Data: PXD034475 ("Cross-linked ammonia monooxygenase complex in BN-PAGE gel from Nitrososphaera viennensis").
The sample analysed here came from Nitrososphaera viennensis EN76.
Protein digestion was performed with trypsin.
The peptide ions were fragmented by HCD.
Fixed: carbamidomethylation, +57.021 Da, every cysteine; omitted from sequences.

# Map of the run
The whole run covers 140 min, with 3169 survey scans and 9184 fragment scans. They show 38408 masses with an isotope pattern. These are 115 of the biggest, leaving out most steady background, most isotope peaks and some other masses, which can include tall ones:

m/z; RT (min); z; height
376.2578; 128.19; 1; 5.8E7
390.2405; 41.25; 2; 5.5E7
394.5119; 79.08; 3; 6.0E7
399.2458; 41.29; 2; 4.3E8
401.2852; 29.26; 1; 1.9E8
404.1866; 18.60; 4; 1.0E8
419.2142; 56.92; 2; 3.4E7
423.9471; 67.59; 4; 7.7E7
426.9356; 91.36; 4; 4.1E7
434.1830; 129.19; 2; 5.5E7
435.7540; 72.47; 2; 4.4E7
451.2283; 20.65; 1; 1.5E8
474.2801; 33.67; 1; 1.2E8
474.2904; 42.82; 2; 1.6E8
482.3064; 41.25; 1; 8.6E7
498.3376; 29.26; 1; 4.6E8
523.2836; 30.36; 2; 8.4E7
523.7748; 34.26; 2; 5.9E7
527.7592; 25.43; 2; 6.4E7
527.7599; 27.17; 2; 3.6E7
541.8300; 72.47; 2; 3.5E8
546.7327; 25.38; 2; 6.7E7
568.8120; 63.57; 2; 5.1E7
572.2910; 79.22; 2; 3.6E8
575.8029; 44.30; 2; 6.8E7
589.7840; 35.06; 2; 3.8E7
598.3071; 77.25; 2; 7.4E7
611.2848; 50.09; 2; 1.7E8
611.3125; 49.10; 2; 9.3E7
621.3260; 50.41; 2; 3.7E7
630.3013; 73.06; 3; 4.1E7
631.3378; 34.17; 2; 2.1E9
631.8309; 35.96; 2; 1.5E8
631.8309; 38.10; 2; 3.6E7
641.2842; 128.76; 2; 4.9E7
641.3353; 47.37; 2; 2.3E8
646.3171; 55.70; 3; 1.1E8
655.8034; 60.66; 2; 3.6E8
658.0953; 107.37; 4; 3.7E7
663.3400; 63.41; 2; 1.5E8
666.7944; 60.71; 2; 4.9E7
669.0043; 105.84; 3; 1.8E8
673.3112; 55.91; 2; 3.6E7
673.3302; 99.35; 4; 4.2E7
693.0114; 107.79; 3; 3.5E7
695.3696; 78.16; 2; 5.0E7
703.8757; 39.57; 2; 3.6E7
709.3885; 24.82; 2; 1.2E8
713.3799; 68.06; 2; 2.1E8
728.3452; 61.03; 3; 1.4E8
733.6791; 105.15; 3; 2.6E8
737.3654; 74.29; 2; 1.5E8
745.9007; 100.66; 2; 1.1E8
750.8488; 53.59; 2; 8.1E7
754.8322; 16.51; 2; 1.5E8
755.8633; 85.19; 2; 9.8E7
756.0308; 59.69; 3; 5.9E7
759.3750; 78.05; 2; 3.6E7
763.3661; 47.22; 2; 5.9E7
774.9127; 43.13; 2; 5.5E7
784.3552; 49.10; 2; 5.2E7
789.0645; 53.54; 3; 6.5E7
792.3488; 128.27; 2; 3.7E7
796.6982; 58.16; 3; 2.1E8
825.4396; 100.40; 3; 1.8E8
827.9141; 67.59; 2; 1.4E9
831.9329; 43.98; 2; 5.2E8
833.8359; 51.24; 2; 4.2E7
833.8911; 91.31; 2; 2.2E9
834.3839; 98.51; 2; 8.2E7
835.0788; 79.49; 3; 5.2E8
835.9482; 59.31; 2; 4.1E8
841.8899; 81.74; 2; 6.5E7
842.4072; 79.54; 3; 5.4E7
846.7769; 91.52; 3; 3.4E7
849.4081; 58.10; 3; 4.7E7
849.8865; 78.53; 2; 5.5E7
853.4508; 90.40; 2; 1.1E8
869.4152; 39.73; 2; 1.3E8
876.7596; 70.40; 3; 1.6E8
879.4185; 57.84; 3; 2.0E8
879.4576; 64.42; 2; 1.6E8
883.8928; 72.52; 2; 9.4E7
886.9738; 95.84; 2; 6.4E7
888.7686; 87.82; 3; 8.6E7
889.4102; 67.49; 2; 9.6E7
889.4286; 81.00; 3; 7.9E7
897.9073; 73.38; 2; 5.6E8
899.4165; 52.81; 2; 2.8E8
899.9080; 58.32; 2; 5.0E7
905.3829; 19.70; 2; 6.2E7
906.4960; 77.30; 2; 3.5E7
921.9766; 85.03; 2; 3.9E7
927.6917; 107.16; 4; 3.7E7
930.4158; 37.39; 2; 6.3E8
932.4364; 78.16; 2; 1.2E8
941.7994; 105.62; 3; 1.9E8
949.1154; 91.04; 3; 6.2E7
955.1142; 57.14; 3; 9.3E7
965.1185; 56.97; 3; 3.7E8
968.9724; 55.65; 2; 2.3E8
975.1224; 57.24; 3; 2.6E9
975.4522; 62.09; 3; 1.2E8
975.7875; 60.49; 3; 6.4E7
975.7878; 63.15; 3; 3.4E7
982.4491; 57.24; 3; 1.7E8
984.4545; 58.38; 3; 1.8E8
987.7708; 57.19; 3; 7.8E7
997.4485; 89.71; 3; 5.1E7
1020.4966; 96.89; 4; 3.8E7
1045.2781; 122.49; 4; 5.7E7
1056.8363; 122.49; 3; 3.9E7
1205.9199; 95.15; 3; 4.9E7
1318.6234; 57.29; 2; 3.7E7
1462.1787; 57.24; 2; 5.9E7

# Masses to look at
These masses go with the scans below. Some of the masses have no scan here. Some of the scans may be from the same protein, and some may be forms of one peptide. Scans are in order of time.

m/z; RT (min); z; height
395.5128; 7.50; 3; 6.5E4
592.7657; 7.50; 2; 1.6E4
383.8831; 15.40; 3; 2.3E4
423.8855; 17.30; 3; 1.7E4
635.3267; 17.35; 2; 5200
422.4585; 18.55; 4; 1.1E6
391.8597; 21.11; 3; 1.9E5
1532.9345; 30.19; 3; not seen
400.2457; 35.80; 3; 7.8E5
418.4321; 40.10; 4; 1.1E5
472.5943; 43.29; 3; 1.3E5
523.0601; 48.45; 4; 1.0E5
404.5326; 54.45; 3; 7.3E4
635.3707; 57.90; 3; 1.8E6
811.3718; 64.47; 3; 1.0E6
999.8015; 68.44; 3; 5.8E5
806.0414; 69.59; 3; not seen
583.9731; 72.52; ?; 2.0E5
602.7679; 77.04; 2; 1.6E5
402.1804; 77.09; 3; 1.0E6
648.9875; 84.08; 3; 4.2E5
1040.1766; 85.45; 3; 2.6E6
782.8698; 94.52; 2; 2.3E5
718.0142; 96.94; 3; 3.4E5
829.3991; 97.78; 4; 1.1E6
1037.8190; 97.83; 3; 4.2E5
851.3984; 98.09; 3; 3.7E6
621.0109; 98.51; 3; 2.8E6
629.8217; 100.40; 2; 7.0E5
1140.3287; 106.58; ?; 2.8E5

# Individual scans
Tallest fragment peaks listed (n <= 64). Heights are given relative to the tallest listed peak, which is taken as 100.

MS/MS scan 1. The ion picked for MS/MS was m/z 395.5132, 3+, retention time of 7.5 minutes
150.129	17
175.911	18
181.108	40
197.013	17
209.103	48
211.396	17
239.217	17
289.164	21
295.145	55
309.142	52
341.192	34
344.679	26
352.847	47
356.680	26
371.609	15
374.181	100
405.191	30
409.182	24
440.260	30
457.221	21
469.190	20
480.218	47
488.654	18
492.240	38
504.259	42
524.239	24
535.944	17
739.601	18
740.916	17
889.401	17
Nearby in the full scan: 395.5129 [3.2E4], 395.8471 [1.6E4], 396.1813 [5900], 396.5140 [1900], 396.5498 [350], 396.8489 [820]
Annotated peaks: y3 = 469.19, y9 2+ = 524.24, b2 = 209.10, b4 = 409.18, b5 = 480.22, b6 2+ = 309.14, y3-CH4SO = 405.19, y4-CH4SO = 504.26, y9-CH4SO 2+ = 492.24, a2 = 181.11, parent-CH4SO 3+ = 374.18
Interpretation: HAAEAHVM[Oxidation]M[Oxidation]R 99%
From: AAA family ATPase, CDC48 subfamily protein (cdc48-6, A0A060HU21)

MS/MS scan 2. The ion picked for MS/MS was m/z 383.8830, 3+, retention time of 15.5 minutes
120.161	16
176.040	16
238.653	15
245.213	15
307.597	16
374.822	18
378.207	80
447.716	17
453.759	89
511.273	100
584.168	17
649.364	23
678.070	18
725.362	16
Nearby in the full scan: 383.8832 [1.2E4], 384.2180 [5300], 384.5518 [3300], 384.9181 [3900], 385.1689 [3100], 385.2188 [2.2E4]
Annotated peaks: y5 = 649.36, y7 2+ = 453.76, y8 2+ = 511.27, parent-NH3 3+ = 378.21
Interpretation: KDTRPLTYR 90%
From: ORC1-type DNA replication protein (cdc6-4, A0A060HMR0)

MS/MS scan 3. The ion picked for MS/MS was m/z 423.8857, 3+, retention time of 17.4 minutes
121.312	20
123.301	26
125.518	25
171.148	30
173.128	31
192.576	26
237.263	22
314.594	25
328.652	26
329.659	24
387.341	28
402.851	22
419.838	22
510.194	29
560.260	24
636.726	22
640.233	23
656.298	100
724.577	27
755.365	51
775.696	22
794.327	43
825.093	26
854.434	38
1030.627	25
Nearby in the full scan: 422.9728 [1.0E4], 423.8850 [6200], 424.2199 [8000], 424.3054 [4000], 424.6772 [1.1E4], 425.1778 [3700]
Annotated peaks: y6 = 656.30, y6 2+ = 328.65, y7 = 755.37, y8 = 854.43
Interpretation: NTTVVVGGEEHK 90%
From: Putative glycogen debranching enzyme (NVIE_006100, A0A060HGW7)

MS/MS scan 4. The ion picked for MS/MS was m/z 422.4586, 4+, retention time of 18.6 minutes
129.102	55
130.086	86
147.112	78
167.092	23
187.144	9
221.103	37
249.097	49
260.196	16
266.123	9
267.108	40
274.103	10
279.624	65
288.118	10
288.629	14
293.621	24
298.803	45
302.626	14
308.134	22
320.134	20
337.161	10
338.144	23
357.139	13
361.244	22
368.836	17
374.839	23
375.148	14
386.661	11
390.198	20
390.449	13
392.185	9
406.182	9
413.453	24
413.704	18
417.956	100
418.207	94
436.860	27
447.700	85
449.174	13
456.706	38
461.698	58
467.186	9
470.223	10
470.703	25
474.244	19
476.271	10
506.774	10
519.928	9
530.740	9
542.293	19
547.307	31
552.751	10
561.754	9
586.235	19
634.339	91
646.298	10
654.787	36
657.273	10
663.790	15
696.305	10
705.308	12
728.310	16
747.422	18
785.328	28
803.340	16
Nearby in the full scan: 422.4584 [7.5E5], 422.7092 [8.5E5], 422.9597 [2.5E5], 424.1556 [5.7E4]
Annotated peaks: y1 = 147.11, y2 = 260.20, y3 = 361.24, y4 = 476.27, y5 = 547.31, y6 = 634.34, y7 = 747.42, y10 2+ = 506.77, y11 2+ = 542.29, y14 3+ = 474.24, y15 3+ = 519.93, y15 4+ = 390.20, b2 = 267.11, b3 = 338.14, b4 = 467.19, b5 2+ = 302.63, b8 = 803.34, b9 2+ = 470.70, b13 2+ = 663.79, y1-H2O = 129.10, y1-NH3 = 130.09, b2-H2O = 249.10, b3-H2O = 320.13, b4-H2O = 449.17, b5-H2O = 586.24, b5-H2O 2+ = 293.62, b6-H2O = 657.27, b7-H2O = 728.31, b8-H2O = 785.33, b9-H2O 2+ = 461.70, b11-H2O 2+ = 561.75, b13-H2O 2+ = 654.79, b14-H2O 2+ = 705.31, parent-H2O 4+ = 417.96, parent-NH3 4+ = 418.21, int. AGH = 266.12, int. SAD = 274.10, int. ADT = 288.12, int. HAAG = 337.16, int. SADT = 375.15, y15 4+ isotope = 390.45
Interpretation: EHAEHAAGHLSADTIK 99%
From: Uncharacterized protein (NVIE_014250, A0A060HK41)

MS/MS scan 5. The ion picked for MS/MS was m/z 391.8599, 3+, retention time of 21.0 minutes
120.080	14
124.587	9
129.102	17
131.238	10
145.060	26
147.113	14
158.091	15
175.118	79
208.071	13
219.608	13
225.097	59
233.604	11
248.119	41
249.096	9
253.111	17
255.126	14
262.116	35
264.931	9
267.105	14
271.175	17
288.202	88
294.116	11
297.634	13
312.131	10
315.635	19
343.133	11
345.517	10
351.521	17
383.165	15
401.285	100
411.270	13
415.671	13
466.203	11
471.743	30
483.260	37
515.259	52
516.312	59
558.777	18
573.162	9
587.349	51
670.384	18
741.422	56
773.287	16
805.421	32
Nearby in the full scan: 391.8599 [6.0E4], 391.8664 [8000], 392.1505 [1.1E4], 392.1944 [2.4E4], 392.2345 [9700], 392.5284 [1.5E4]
Annotated peaks: y1 = 175.12, y2 = 288.20, y3 = 401.29, y4 = 516.31, y5 = 587.35, y7 = 805.42, y8 2+ = 471.74, y9 2+ = 515.26, y10 2+ = 558.78, b2 = 145.06, b6 2+ = 294.12, b8 = 773.29, y1-NH3 = 158.09, y2-NH3 = 271.18, y6-CH4SO = 670.38, y7-CH4SO = 741.42, y9-CH4SO 2+ = 483.26, int. SH = 225.10, int. SSH = 312.13, int. SSHA = 383.17
Interpretation: GSSHAM[Oxidation]ADILR 99%
From: DUF373 family protein (NVIE_017130, A0A060HR39)

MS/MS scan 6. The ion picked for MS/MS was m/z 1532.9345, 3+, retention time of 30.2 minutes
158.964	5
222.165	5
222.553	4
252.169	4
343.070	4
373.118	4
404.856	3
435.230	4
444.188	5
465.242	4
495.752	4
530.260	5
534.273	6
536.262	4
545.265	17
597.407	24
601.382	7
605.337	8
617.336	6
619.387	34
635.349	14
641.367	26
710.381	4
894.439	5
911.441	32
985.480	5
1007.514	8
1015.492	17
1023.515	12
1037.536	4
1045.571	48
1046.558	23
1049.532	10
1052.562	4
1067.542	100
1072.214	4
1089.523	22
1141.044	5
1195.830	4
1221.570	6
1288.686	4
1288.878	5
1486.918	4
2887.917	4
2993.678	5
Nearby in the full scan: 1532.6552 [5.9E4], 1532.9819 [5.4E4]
Annotated peaks: no assignments
Interpretation: unknown

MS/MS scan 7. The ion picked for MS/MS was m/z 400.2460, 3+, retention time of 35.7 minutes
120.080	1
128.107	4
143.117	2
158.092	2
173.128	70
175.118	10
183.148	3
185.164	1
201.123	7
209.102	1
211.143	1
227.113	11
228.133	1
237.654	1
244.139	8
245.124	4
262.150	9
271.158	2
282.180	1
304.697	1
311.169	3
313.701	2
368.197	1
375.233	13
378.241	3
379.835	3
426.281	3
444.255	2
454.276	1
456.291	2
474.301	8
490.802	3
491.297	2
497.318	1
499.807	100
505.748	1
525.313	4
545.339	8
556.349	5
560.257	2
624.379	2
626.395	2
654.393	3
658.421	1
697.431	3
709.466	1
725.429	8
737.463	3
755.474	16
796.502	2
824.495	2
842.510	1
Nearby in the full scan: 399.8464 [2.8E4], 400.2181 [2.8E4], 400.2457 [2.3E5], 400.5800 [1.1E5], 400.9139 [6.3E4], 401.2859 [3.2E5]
Annotated peaks: y1 = 175.12, y2 = 262.15, y3 = 375.23, y4 = 474.30, y4 2+ = 237.65, y5 = 545.34, y6 = 658.42, y7 = 755.47, y7 2+ = 378.24, y8 2+ = 456.29, y9 2+ = 499.81, y10 2+ = 556.35, b2 = 201.12, b4 = 444.26, b5 2+ = 271.16, b6 = 654.39, b7 = 725.43, b8 = 824.50, y1-NH3 = 158.09, y2-H2O = 244.14, y2-NH3 = 245.12, y7-H2O = 737.46, y9-H2O 2+ = 490.80, y9-NH3 2+ = 491.30, a2 = 173.13, a6 = 626.40, a7 = 697.43, a8 = 796.50, int. PI-CO = 183.15, int. PI = 211.14, int. PIA = 282.18, int. ISRP = 454.28
Interpretation: SISRPIAVISR 99%
From: Putative Methyl-accepting chemotaxis sensory transducer (NVIE_009790, A0A060HPS3)

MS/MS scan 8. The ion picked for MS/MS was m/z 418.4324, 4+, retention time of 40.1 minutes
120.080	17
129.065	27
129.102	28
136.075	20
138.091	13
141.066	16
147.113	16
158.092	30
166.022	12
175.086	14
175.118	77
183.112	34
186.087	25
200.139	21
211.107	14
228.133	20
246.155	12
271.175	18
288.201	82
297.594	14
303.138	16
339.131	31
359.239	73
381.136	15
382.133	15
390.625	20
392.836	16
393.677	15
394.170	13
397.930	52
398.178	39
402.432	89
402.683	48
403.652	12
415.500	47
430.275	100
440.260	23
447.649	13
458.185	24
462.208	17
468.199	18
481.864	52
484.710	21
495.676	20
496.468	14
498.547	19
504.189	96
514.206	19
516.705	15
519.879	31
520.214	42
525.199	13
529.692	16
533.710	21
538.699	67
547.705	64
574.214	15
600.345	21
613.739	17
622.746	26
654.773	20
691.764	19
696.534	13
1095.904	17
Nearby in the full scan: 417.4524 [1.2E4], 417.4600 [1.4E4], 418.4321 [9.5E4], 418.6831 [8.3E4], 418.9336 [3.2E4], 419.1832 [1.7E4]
Annotated peaks: y1 = 175.12, y2 = 288.20, y3 = 359.24, y4 = 430.28, y10 2+ = 516.71, y11 2+ = 574.21, y12 2+ = 622.75, b2 = 228.13, y1-NH3 = 158.09, y6-CH4SO = 600.35, y12-H2O 2+ = 613.74, b2-NH3 = 211.11, a2 = 200.14, a3 = 271.18, parent-CH4SO 4+ = 402.43, parent-CH4SO 4+ isotope = 402.68
Interpretation: LNAGAPDGSADSM[Oxidation]AALR with a calcium ion in place of two protons (+37.947 Da); the site is not settled 90%
From: Uncharacterized protein (NVIE_014250, A0A060HK41)

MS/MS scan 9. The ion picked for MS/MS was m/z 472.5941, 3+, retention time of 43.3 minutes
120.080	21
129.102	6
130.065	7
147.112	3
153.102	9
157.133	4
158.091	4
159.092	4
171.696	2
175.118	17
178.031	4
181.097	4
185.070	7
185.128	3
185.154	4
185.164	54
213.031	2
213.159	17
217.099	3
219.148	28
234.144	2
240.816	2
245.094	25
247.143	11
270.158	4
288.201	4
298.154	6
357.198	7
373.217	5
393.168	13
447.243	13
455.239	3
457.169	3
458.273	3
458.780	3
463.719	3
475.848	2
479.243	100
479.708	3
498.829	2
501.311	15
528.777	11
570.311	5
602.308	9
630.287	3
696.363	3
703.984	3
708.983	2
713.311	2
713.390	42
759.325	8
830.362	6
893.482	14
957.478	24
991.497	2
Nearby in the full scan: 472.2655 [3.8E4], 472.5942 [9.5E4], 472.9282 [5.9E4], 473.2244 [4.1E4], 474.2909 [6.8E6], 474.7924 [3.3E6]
Annotated peaks: y1 = 175.12, y3 = 373.22, y4 = 501.31, y6 = 713.39, y6 2+ = 357.20, y8 = 957.48, y8 2+ = 479.24, y9 2+ = 528.78, y10 2+ = 602.31, b2 = 213.16, y1-NH3 = 158.09, y6-NH3 = 696.36, y8-CH4SO = 893.48, y8-CH4SO 2+ = 447.24, y10-CH4SO 2+ = 570.31, a2 = 185.16, int. PM[Oxidation]-CO = 217.10, int. VF-CO = 219.15, int. PM[Oxidation] = 245.09, int. VF = 247.14, Imm-F = 120.08
Interpretation: IVFVPM[Oxidation]PDKPTR 99%
From: AAA family ATPase, CDC48 subfamily protein (cdc48-6, A0A060HU21)

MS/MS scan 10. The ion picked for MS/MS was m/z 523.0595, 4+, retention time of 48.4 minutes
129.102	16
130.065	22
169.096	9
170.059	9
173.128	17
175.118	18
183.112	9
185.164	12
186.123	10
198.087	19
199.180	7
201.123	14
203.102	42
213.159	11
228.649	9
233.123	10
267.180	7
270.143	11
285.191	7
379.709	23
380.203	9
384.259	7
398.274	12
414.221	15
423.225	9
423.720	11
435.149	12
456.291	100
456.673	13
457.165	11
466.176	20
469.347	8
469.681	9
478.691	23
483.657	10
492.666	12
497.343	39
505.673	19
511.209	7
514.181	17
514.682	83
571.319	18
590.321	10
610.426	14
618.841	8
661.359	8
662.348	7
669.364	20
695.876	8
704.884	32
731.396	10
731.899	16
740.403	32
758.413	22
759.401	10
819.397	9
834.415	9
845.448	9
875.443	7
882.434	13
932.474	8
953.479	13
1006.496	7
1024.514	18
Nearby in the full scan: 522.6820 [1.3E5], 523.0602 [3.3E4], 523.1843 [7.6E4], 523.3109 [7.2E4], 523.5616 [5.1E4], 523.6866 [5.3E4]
Annotated peaks: y1 = 175.12, y4 = 456.29, y4 2+ = 228.65, y5 = 571.32, y11 2+ = 618.84, y12 2+ = 669.36, y13 2+ = 704.88, y14 2+ = 740.40, b2 = 186.12, b3 = 285.19, b4 = 398.27, b5 = 497.34, b6 = 610.43, y13-H2O 2+ = 695.88, y14-H2O 2+ = 731.40, b2-NH3 = 169.10, b3-H2O = 267.18, a5 = 469.35, y14-H2O 2+ isotope = 731.90
Interpretation: GKVIVIAATNRPNAIDPALR 99%
From: AAA family ATPase, CDC48 subfamily protein (cdc48-6, A0A060HU21)

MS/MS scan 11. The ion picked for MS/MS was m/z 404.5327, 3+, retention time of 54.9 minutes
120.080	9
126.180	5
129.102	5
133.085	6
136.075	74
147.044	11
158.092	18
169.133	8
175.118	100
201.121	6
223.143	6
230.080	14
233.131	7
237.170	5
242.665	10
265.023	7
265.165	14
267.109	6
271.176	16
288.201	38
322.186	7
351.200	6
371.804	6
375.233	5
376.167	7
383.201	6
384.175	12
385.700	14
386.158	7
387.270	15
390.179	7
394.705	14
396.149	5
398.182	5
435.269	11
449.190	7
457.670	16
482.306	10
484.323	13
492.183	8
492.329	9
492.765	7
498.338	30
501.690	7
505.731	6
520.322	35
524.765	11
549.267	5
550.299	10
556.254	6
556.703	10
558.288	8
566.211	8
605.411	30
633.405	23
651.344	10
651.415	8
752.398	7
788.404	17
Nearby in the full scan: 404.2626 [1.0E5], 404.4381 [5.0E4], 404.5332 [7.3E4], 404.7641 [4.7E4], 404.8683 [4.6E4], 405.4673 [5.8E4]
Annotated peaks: y1 = 175.12, y2 = 322.19, y3 = 435.27, y4 = 550.30, y5 = 651.34, y6 = 788.40, y6 2+ = 394.71, y8 2+ = 524.77, y1-NH3 = 158.09, y6-H2O 2+ = 385.70, y8-CH4SO 2+ = 492.77, parent-CH4SO 3+ = 383.20, int. M[Oxidation]IH = 398.18, Imm-F = 120.08, Imm-Y = 136.08
Interpretation: YM[Oxidation]IHTDLFR 99%
From: NADH-quinone oxidoreductase subunit H (nuoH, A0A060HJG6)

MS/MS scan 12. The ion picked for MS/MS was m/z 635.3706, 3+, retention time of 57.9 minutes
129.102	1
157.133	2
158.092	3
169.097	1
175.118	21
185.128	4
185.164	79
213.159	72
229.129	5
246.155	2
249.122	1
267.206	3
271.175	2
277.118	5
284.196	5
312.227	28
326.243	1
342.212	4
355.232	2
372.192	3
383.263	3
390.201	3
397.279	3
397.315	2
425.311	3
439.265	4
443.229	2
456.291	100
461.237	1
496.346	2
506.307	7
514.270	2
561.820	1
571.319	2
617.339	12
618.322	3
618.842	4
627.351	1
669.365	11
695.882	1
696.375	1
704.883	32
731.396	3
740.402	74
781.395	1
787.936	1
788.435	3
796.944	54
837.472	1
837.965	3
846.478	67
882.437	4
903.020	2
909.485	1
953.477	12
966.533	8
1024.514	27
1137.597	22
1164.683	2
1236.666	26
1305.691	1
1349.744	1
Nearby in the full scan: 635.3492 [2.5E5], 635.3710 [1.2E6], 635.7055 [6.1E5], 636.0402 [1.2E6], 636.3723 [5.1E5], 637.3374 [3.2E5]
Compared with scan 10, this peptide measures about 185.12 Da lighter. Recurring here: scan 10's y1, y4, y5, y11 2+, y12 2+, y13 2+ and y14 2+. Moved by the same mass: scan 10's b4 to 213.16 (b2 here), b5 to 312.23 (b3 here), b6 to 425.31 (b4 here).
Annotated peaks: y1 = 175.12, y4 = 456.29, y5 = 571.32, y9 = 966.53, y10 2+ = 561.82, y11 = 1236.67, y11 2+ = 618.84, y12 2+ = 669.37, y13 2+ = 704.88, y14 2+ = 740.40, y15 2+ = 796.94, y16 2+ = 846.48, y17 2+ = 903.02, b2 = 213.16, b3 = 312.23, b4 = 425.31, b5 = 496.35, y1-NH3 = 158.09, y2-NH3 = 271.18, y3-NH3 = 342.21, y4-NH3 = 439.27, y13-H2O 2+ = 695.88, y13-NH3 2+ = 696.38, y14-H2O 2+ = 731.40, y15-H2O 2+ = 787.94, y15-NH3 2+ = 788.44, y16-H2O 2+ = 837.47, y16-NH3 2+ = 837.97, a2 = 185.16, a4 = 397.32, int. IA-CO = 157.13, int. PA = 169.10, int. IA = 185.13, int. VIA = 284.20, int. IVI = 326.24, int. VIAA = 355.23, int. IVIA = 397.28
Interpretation: VIVIAATNRPNAIDPALR 99%
From: AAA family ATPase, CDC48 subfamily protein (cdc48-6, A0A060HU21)

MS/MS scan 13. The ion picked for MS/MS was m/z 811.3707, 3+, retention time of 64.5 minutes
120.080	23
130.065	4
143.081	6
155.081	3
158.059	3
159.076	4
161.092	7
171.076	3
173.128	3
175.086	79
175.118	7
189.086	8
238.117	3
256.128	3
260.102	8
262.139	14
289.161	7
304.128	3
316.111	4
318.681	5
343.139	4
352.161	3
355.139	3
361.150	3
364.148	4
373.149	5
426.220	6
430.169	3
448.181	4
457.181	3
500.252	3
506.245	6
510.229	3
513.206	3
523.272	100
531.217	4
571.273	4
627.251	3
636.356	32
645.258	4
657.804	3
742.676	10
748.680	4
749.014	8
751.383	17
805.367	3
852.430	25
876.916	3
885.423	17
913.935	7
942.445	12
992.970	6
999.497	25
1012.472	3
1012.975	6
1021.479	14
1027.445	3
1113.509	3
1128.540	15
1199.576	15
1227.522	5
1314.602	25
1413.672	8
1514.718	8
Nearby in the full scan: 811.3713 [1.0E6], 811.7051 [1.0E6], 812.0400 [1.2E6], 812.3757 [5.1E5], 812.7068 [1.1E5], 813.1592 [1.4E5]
Annotated peaks: y1 = 175.12, y2 = 289.16, y3 = 426.22, y4 = 523.27, y4 2+ = 262.14, y5 = 636.36, y5 2+ = 318.68, y6 = 751.38, y7 = 852.43, y8 = 999.50, y8 2+ = 500.25, y9 = 1128.54, y10 = 1199.58, y11 = 1314.60, y11 2+ = 657.80, y12 = 1413.67, y13 = 1514.72, y16 2+ = 885.42, y17 2+ = 913.94, y18 2+ = 942.45, y19 2+ = 992.97, y20 2+ = 1021.48, y21 3+ = 748.68, b2 = 189.09, b4 = 448.18, y4-NH3 = 506.25, y16-NH3 2+ = 876.92, y20-H2O 2+ = 1012.47, y21-H2O 2+ = 1113.51, b2-H2O = 171.08, b3-H2O = 373.15, b4-H2O = 430.17, b5-H2O = 531.22, b7-H2O = 645.26, a2 = 161.09, parent-H2O 3+ = 805.37, int. GP = 155.08, int. GT = 159.08, int. PGT-H2O = 238.12, int. PGT = 256.13, int. W[Oxidation]G = 260.10, int. TW[Oxidation] = 304.13, int. DAE = 316.11, int. TW[Oxidation]G-H2O = 343.14, int. TW[Oxidation]G = 361.15, int. FTD = 364.15, int. PGTTVD = 571.27, Imm-F = 120.08, y21 3+ isotope = 749.01, y20-H2O 2+ isotope = 1012.98
Interpretation: STW[Oxidation]GTGGPGTTVDAEFTDIPHNR 90%
From: dolichyl-phosphooligosaccharide-protein glycotransferase (NVIE_025270, A0A060HUN4)

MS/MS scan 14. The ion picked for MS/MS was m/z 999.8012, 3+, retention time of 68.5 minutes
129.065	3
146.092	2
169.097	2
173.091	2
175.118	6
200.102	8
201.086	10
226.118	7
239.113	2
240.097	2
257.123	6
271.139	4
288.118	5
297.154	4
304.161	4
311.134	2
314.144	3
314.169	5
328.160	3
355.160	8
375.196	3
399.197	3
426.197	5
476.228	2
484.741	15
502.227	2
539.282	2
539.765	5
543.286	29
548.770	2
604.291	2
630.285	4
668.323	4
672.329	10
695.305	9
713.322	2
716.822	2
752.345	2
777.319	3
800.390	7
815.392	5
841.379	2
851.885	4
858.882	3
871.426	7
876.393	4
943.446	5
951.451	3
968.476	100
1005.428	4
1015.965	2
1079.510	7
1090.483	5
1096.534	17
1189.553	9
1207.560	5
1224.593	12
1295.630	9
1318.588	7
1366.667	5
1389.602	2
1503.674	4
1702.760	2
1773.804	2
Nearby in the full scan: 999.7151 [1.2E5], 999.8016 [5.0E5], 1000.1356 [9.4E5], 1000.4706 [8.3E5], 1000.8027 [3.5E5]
Annotated peaks: y1 = 175.12, y2 = 304.16, y3 = 375.20, y5 = 543.29, y6 = 672.33, y7 = 800.39, y8 = 871.43, y9 = 968.48, y9 2+ = 484.74, y10 = 1096.53, y10 2+ = 548.77, y11 = 1224.59, y12 = 1295.63, y13 = 1366.67, b2 = 201.09, b3 = 314.17, b5 = 539.28, b6 = 668.32, b7 = 815.39, b8 = 943.45, b9 = 1090.48, b10 = 1189.55, b11 = 1318.59, b14 = 1503.67, b16 = 1702.76, b17 = 1773.80, y9-NH3 = 951.45, y9-NH3 2+ = 476.23, y10-NH3 = 1079.51, y10-H2O 2+ = 539.77, y11-NH3 = 1207.56, y11-NH3 2+ = 604.29, a2 = 173.09, int. GA = 129.07, int. PA = 169.10, int. AQ = 200.10, int. PQ = 226.12, int. QQ = 257.12, int. AQA = 271.14, int. QPA = 297.15, int. GGAQ = 314.14, int. AQQ = 328.16, int. PQE = 355.16, int. QAAQ = 399.20, int. PAQE = 426.20, int. PQEF = 502.23, int. PQEFQ = 630.29, int. PQEFQM[Oxidation] = 777.32
Interpretation: AELPQEFQM[Oxidation]VEGGAQAAQQPAQEPAAER 99%
From: Small ribosomal subunit protein uS3 (rps3p, A0A060HGH8)

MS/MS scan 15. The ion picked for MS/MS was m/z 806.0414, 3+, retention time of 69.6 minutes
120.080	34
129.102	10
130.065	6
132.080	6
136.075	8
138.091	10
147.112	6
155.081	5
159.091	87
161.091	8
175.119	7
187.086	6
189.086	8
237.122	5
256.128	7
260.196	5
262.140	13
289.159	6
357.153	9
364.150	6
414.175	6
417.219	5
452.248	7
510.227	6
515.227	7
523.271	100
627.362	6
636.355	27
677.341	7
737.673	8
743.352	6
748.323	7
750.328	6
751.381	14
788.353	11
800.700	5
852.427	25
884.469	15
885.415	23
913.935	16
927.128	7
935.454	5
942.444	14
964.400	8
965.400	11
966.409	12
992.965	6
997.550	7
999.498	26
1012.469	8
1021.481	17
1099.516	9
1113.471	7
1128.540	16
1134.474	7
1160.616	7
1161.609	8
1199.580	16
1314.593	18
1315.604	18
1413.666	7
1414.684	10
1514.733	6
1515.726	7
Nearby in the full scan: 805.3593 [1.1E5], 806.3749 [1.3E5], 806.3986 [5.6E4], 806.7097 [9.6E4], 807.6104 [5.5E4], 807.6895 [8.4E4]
Against scan 13, this peptide measures about 15.99 Da lighter. Recurring here: that scan's y11, y12, y13, y16 2+, y17 2+, y18 2+, y19 2+ and y20 2+. Shifted by that mass, divided by the ion's charge: that scan's y21 3+ to 743.35.
Annotated peaks: y1 = 175.12, y2 = 289.16, y4 = 523.27, y4 2+ = 262.14, y5 = 636.36, y6 = 751.38, y7 = 852.43, y8 = 999.50, y9 = 1128.54, y10 = 1199.58, y11 = 1314.59, y12 = 1413.67, y13 = 1514.73, y16 2+ = 885.42, y17 2+ = 913.94, y18 2+ = 942.44, y19 2+ = 992.97, y20 2+ = 1021.48, y21 3+ = 743.35, b2 = 189.09, y20-H2O 2+ = 1012.47, b3-H2O = 357.15, b4-H2O = 414.18, b5-H2O = 515.23, a2 = 161.09, int. GP = 155.08, int. PGT = 256.13, int. FTD = 364.15, Imm-F = 120.08, Imm-W = 159.09, y11 isotope = 1315.60, y13 isotope = 1515.73
Interpretation: STWGTGGPGTTVDAEFTDIPHNR 99%
From: dolichyl-phosphooligosaccharide-protein glycotransferase (NVIE_025270, A0A060HUN4)

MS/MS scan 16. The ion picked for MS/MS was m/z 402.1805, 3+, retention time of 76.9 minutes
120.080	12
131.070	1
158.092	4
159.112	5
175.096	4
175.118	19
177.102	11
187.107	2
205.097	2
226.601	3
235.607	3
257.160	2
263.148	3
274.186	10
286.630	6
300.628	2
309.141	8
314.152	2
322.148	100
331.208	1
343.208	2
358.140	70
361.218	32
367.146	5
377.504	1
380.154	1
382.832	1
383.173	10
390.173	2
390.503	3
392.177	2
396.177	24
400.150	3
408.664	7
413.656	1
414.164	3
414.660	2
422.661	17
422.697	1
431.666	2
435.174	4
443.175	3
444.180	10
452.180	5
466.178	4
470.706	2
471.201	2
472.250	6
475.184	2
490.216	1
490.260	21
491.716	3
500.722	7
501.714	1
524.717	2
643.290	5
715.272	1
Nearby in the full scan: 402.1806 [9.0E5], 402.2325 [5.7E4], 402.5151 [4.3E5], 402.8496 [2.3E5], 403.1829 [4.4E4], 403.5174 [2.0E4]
Annotated peaks: y1 = 175.12, y2 = 274.19, y3 = 361.22, y4 = 490.26, y7 2+ = 444.18, y8 2+ = 500.72, y9 3+ = 383.17, b2 = 205.10, b6 = 715.27, y1-NH3 = 158.09, y2-NH3 = 257.16, y3-H2O = 343.21, y4-H2O = 472.25, y7-H2O 2+ = 435.17, y8-H2O 2+ = 491.72, a2 = 177.10, parent-H2O 3+ = 396.18, Imm-F = 120.08
Interpretation: GFLPFDESVR, carrying a calcium ion in place of two protons (+37.947 Da) at an undetermined site 90%
From: Uncharacterized protein (NVIE_004910, A0A060HM83)

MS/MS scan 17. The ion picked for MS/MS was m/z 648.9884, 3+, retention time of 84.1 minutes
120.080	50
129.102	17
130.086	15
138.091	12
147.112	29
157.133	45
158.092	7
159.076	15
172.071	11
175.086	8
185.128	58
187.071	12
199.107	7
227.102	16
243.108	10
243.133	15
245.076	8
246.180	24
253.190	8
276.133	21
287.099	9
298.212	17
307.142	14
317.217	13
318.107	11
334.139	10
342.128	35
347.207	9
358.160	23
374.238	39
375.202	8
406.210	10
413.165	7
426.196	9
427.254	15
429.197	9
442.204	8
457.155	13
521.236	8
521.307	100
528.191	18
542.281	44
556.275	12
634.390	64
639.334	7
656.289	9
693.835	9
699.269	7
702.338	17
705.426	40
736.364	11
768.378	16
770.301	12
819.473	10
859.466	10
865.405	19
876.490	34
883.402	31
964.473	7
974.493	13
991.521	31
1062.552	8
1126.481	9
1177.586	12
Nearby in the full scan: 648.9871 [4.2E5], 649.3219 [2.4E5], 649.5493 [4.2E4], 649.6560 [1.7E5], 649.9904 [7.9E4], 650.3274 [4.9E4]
Annotated peaks: y1 = 147.11, y2 = 246.18, y3 = 317.22, y4 = 374.24, y5 = 521.31, y6 = 634.39, y7 = 705.43, y8 = 819.47, y9 = 876.49, y10 = 991.52, y11 = 1062.55, y12 = 1177.59, y14 2+ = 702.34, b2 = 185.13, b3 = 298.21, b4 = 427.25, b5 = 542.28, b6 = 639.33, b7 = 768.38, b8 = 883.40, b11 = 1126.48, y1-H2O = 129.10, y1-NH3 = 130.09, y9-NH3 = 859.47, y10-NH3 = 974.49, y14-NH3 2+ = 693.84, a2 = 157.13, int. DA-CO = 159.08, int. GN = 172.07, int. DA = 187.07, int. PE-CO = 199.11, int. PE = 227.10, int. GNA = 243.11, int. IE = 243.13, int. ED = 245.08, int. FGA = 276.13, int. DGN = 287.10, int. EDP = 342.13, int. IED = 358.16, int. FGAV = 375.20, int. PEDA = 413.17, int. AIED = 429.20, int. DPED = 457.16, int. PEDAD = 528.19, Imm-F = 120.08
Interpretation: LAIEDPEDADGNAIFGAVK 99%
From: DUF373 family protein (NVIE_017130, A0A060HR39)

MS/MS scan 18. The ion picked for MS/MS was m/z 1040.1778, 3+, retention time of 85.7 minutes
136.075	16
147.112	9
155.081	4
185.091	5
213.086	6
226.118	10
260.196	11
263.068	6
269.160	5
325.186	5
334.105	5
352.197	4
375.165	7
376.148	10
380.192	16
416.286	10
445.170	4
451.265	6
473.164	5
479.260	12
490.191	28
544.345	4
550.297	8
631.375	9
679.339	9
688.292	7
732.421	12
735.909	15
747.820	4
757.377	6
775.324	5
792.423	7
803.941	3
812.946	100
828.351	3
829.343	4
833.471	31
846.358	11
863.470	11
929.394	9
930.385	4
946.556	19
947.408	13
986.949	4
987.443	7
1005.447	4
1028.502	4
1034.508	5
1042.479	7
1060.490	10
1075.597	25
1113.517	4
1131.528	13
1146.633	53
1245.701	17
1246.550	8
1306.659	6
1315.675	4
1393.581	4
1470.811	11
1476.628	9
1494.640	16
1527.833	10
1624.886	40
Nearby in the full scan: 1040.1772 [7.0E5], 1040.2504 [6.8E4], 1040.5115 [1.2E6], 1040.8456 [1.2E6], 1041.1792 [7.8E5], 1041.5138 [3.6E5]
Annotated peaks: y1 = 147.11, y2 = 260.20, y4 = 416.29, y5 = 544.35, y6 = 631.38, y7 = 732.42, y8 = 833.47, y9 = 946.56, y10 = 1075.60, y11 = 1146.63, y12 = 1245.70, y14 = 1470.81, y14 2+ = 735.91, y15 = 1527.83, y16 = 1624.89, y16 2+ = 812.95, y17 2+ = 863.47, b2 = 213.09, b3 = 376.15, b4 = 490.19, b6 = 688.29, b7 = 775.32, b8 = 846.36, b9 = 947.41, b10 = 1060.49, b11 = 1131.53, b12 = 1246.55, b13 = 1393.58, b14 = 1494.64, y16-H2O 2+ = 803.94, y26-NH3 2+ = 1306.66, b4-NH3 = 473.16, b8-H2O = 828.35, b9-H2O = 929.39, b9-NH3 = 930.39, b10-H2O = 1042.48, b11-H2O = 1113.52, b14-H2O = 1476.63, a2 = 185.09, parent-NH3 3+ = 1034.51, int. PG = 155.08, int. PQ = 226.12, int. DM[Oxidation] = 263.07, int. PQV = 325.19, int. ADM[Oxidation] = 334.11, int. PYN = 375.17, int. PGPQ = 380.19, int. PGPQV = 479.26, int. PGPQVA = 550.30, Imm-Y = 136.08
Interpretation: DPYNPTSATLADM[Oxidation]TPGPQVAEITTSQGVIK 99%
From: dolichyl-phosphooligosaccharide-protein glycotransferase (NVIE_025270, A0A060HUN4)

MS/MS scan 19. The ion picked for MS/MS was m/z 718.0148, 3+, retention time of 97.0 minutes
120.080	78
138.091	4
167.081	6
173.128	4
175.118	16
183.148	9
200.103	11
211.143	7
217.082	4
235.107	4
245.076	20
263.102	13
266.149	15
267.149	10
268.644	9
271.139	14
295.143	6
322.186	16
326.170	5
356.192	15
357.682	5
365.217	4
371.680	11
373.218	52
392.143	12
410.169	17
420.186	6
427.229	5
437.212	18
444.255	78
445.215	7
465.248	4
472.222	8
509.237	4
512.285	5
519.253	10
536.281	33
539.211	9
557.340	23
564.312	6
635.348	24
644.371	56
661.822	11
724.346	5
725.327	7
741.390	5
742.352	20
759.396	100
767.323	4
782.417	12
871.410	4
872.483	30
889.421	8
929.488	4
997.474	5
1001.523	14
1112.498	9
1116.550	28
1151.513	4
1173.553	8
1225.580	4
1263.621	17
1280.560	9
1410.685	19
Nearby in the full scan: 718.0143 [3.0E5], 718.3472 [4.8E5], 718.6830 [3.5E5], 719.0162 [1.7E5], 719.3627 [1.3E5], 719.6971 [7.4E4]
Annotated peaks: y1 = 175.12, y3 = 373.22, y4 = 444.26, y5 = 557.34, y6 = 644.37, y7 = 759.40, y8 = 872.48, y9 = 1001.52, y10 = 1116.55, y11 = 1263.62, y12 = 1410.69, b2 = 200.10, b3 = 271.14, b7 = 742.35, b8 = 889.42, b10 = 1151.51, b11 = 1280.56, y3-NH3 = 356.19, y4-NH3 = 427.23, y7-H2O = 741.39, b7-H2O = 724.35, b7-NH3 = 725.33, b8-H2O = 871.41, int. DE-CO = 217.08, int. FD-CO = 235.11, int. DE = 245.08, int. FD = 263.10, int. FF-CO = 267.15, int. FF = 295.14, int. FDE = 392.14, int. FFD = 410.17, int. P[Oxidation]CVV = 472.22, int. VFFD = 509.24, int. FFDE = 539.21, Imm-F = 120.08
Interpretation: QAAP[Oxidation]CVVFFDEIDSIAPTR 70%
From: AAA family ATPase, CDC48 subfamily protein (cdc48-6, A0A060HU21), if the peptide is right

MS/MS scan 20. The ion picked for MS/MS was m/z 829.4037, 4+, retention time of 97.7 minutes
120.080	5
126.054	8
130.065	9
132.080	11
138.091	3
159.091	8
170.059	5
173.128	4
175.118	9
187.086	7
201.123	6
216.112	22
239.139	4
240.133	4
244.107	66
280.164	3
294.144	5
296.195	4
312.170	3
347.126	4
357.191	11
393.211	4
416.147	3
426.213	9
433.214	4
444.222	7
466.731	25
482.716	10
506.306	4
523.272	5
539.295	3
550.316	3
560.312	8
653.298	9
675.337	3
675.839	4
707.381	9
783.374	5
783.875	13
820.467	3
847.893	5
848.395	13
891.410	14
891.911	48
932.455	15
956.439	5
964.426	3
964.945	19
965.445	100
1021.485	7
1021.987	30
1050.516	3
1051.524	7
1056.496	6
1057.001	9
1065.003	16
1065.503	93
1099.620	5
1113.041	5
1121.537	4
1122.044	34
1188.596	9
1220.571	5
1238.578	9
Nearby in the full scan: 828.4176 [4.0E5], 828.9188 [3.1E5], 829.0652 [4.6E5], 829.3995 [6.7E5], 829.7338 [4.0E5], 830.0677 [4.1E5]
Annotated peaks: no assignments
Interpretation: unassigned

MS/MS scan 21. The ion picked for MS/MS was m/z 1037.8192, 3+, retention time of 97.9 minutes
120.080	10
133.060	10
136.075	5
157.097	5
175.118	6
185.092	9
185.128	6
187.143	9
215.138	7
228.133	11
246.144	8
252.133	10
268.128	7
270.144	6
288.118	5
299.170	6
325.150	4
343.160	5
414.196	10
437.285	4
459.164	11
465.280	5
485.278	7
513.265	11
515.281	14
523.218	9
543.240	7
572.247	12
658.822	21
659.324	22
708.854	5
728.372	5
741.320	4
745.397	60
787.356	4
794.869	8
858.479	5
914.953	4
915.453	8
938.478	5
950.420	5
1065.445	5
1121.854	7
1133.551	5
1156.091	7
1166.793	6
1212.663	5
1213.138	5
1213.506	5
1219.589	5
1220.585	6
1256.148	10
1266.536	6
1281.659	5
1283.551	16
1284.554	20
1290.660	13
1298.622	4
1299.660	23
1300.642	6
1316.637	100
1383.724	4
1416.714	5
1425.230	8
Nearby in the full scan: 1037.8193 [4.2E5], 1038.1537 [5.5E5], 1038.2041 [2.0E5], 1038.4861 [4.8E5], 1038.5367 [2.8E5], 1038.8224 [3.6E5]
Annotated peaks: y1 = 175.12, y5 = 485.28, y7 = 745.40, y8 = 858.48, y11 = 1219.59, y12 = 1316.64, y12 2+ = 658.82, y18 2+ = 914.95, b2 = 228.13, b3 = 299.17, b5 = 543.24, b7 = 787.36, b8 = 950.42, b9 = 1065.45, b11 = 1283.55, y7-NH3 = 728.37, y12-H2O = 1298.62, b11-NH3 = 1266.54, int. GV = 157.10, int. PS = 185.09, int. PSTG = 343.16, int. PSTGA = 414.20, int. PSCN = 459.16, int. PSTGAV = 513.27, int. DPFY = 523.22, int. PSCNI = 572.25, int. PFYDFA = 741.32, Imm-F = 120.08, Imm-Y = 136.08, y12 2+ isotope = 659.32, y18 2+ isotope = 915.45, y11 isotope = 1220.59, b11 isotope = 1284.55
Interpretation: INAEDPFYDFAPSTGAVPSCNIPYGPGVR 90%
From: Acetyl-CoA/propionyl-CoA carboxylase, biotin carboxylation subunit (accC, A0A060HJZ9)

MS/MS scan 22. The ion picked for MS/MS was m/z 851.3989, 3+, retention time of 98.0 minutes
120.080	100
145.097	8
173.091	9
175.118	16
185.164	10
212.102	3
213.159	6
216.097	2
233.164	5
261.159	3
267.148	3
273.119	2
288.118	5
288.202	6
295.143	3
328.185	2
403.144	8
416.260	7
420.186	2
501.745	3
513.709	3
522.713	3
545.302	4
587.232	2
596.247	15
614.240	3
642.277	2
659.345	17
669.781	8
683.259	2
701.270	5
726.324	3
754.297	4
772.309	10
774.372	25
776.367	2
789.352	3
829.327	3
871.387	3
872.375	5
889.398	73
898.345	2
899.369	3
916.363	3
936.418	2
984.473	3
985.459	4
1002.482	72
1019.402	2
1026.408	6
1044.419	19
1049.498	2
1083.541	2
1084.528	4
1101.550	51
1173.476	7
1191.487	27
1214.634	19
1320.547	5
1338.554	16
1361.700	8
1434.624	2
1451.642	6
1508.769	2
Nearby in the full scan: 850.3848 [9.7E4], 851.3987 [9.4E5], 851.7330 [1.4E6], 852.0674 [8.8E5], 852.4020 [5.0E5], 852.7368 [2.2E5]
Annotated peaks: y1 = 175.12, y2 = 288.20, y3 = 416.26, y4 = 545.30, y5 = 659.35, y6 = 774.37, y7 = 889.40, y8 = 1002.48, y8 2+ = 501.75, y9 = 1101.55, y10 = 1214.63, y11 = 1361.70, y12 = 1508.77, b2 = 173.09, b3 = 288.12, b4 = 403.14, b6 = 614.24, b7 = 701.27, b8 = 772.31, b9 = 829.33, b10 = 916.36, b11 = 1044.42, b12 = 1191.49, b13 = 1338.55, b14 = 1451.64, y7-H2O = 871.39, y7-NH3 = 872.38, y8-H2O = 984.47, y8-NH3 = 985.46, y9-H2O = 1083.54, y9-NH3 = 1084.53, b7-H2O = 683.26, b8-H2O = 754.30, b10-H2O = 898.35, b11-H2O = 1026.41, b12-H2O = 1173.48, b13-H2O = 1320.55, b14-NH3 = 1434.62, a2 = 145.10, int. IV-CO = 185.16, int. PN = 212.10, int. IV = 213.16, int. SQ = 216.10, int. FI-CO = 233.16, int. FI = 261.16, int. FF-CO = 267.15, int. NSA = 273.12, int. FF = 295.14, int. VLD = 328.19, int. GSQF = 420.19, Imm-F = 120.08
Interpretation: TADDPNSAGSQFFIVLDDNEQIR 99%
From: dolichyl-phosphooligosaccharide-protein glycotransferase (NVIE_025270, A0A060HUN4)

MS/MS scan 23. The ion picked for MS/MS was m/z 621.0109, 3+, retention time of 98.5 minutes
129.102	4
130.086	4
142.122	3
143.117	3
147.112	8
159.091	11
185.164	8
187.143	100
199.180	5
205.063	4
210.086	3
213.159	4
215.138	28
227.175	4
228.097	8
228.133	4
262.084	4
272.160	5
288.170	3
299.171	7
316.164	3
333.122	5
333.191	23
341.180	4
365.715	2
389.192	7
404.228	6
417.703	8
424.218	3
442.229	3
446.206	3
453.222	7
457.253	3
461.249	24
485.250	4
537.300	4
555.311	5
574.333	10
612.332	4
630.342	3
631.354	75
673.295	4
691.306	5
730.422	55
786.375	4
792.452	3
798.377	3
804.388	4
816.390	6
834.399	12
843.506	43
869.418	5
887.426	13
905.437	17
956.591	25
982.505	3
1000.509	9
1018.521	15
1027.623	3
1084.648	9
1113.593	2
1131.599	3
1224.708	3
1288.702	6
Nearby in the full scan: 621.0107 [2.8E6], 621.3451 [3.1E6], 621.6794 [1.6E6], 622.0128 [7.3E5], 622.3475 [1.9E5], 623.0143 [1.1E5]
Annotated peaks: y1 = 147.11, y2 = 333.19, y3 = 404.23, y4 = 461.25, y5 = 574.33, y6 = 631.35, y7 = 730.42, y7 2+ = 365.72, y8 = 843.51, y9 = 956.59, y10 = 1027.62, y11 = 1084.65, y13 = 1288.70, b2 = 215.14, b3 = 272.16, b7 = 630.34, b9 = 834.40, b10 = 905.44, b11 = 1018.52, b12 = 1131.60, y1-H2O = 129.10, y1-NH3 = 130.09, y2-NH3 = 316.16, y13-CH4SO = 1224.71, b4-H2O = 341.18, b5-H2O = 442.23, b6-H2O = 555.31, b7-H2O = 612.33, b9-H2O = 816.39, b10-H2O = 887.43, b11-H2O = 1000.51, b12-H2O = 1113.59, a2 = 187.14, int. LV-CO = 185.16, int. IL-CO = 199.18, int. GM[Oxidation] = 205.06, int. LV = 213.16, int. IL = 227.18, int. GLG = 228.13, int. GM[Oxidation]G = 262.08, int. GLGA = 299.17, int. GM[Oxidation]GA = 333.12, Imm-W = 159.09
Interpretation: TIGSTIGM[Oxidation]GAILVGLGAWK 99%
From: Uncharacterized protein (NVIE_004910, A0A060HM83)

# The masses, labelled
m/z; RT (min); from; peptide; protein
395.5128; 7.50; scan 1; HAAEAHVM[Oxidation]M[Oxidation]R; cdc48-6
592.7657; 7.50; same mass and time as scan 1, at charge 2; HAAEAHVM[Oxidation]M[Oxidation]R; cdc48-6
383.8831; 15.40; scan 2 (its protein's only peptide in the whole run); KDTRPLTYR; cdc6-4 (rests on one peptide)
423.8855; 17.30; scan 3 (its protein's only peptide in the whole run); NTTVVVGGEEHK; Putative glycogen debranching enzyme (A0A060HGW7) (rests on one peptide)
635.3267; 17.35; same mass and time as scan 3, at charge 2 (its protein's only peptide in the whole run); NTTVVVGGEEHK; Putative glycogen debranching enzyme (A0A060HGW7) (rests on one peptide)
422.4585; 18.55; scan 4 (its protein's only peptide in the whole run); EHAEHAAGHLSADTIK; Uncharacterized protein (A0A060HK41) (rests on one peptide)
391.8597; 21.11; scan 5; GSSHAM[Oxidation]ADILR; DUF373 family protein (A0A060HR39)
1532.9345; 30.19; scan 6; unknown; -
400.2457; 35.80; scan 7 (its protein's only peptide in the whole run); SISRPIAVISR; Putative Methyl-accepting chemotaxis sensory transducer (A0A060HPS3) (rests on one peptide)
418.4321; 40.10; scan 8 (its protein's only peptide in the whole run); LNAGAPDGSADSM[Oxidation]AALR with a calcium ion in place of two protons (+37.947 Da); the site is not settled; Uncharacterized protein (A0A060HK41) (rests on one peptide)
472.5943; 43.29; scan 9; IVFVPM[Oxidation]PDKPTR; cdc48-6
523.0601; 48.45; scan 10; GKVIVIAATNRPNAIDPALR; cdc48-6
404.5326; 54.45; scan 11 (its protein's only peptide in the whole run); YM[Oxidation]IHTDLFR; nuoH (rests on one peptide)
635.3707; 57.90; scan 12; VIVIAATNRPNAIDPALR; cdc48-6
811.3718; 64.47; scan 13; STW[Oxidation]GTGGPGTTVDAEFTDIPHNR; dolichyl-phosphooligosaccharide-protein glycotransferase (A0A060HUN4)
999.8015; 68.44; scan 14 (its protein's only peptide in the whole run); AELPQEFQM[Oxidation]VEGGAQAAQQPAQEPAAER; rps3p (rests on one peptide)
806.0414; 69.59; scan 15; STWGTGGPGTTVDAEFTDIPHNR; dolichyl-phosphooligosaccharide-protein glycotransferase (A0A060HUN4)
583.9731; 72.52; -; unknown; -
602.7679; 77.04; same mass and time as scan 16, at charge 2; GFLPFDESVR + a calcium ion in place of two protons (+37.947 Da) (site open); Uncharacterized protein (A0A060HM83)
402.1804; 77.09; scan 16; GFLPFDESVR and a calcium ion in place of two protons (+37.947 Da), position not fixed by the fragments; Uncharacterized protein (A0A060HM83)
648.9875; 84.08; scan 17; LAIEDPEDADGNAIFGAVK; DUF373 family protein (A0A060HR39)
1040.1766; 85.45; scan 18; DPYNPTSATLADM[Oxidation]TPGPQVAEITTSQGVIK; dolichyl-phosphooligosaccharide-protein glycotransferase (A0A060HUN4)
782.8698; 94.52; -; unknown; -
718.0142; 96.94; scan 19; QAAP[Oxidation]CVVFFDEIDSIAPTR (uncertain); cdc48-6, if the peptide is right
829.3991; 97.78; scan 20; unknown; -
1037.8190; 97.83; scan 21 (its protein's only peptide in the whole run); INAEDPFYDFAPSTGAVPSCNIPYGPGVR; accC (rests on one peptide)
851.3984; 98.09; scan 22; TADDPNSAGSQFFIVLDDNEQIR; dolichyl-phosphooligosaccharide-protein glycotransferase (A0A060HUN4)
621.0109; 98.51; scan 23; TIGSTIGM[Oxidation]GAILVGLGAWK; Uncharacterized protein (A0A060HM83)
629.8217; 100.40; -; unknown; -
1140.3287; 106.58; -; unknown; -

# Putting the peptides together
- Scans 1, 9, 10 and 12: 4 peptides of AAA family ATPase, CDC48 subfamily protein (cdc48-6, A0A060HU21). These scans cover residues 312-331, 613-624 and 686-695 of its 722 residues. Scan 19 may belong here too.
- Scans 4 and 8: 2 peptides of Uncharacterized protein (NVIE_014250, A0A060HK41). These scans cover residues 69-84 and 217-233 of its 301 residues.
- Scans 5 and 17: 2 peptides of DUF373 family protein (NVIE_017130, A0A060HR39). These scans cover residues 61-79 and 318-328 of its 394 residues.
- Scans 13, 15, 18 and 22: 3 peptides of dolichyl-phosphooligosaccharide-protein glycotransferase (NVIE_025270, A0A060HUN4). These scans cover residues 732-761, 814-836 and 844-866 of its 921 residues.
- Scans 16 and 23: 2 peptides of Uncharacterized protein (NVIE_004910, A0A060HM83). These scans cover residues 36-45 and 107-125 of its 140 residues.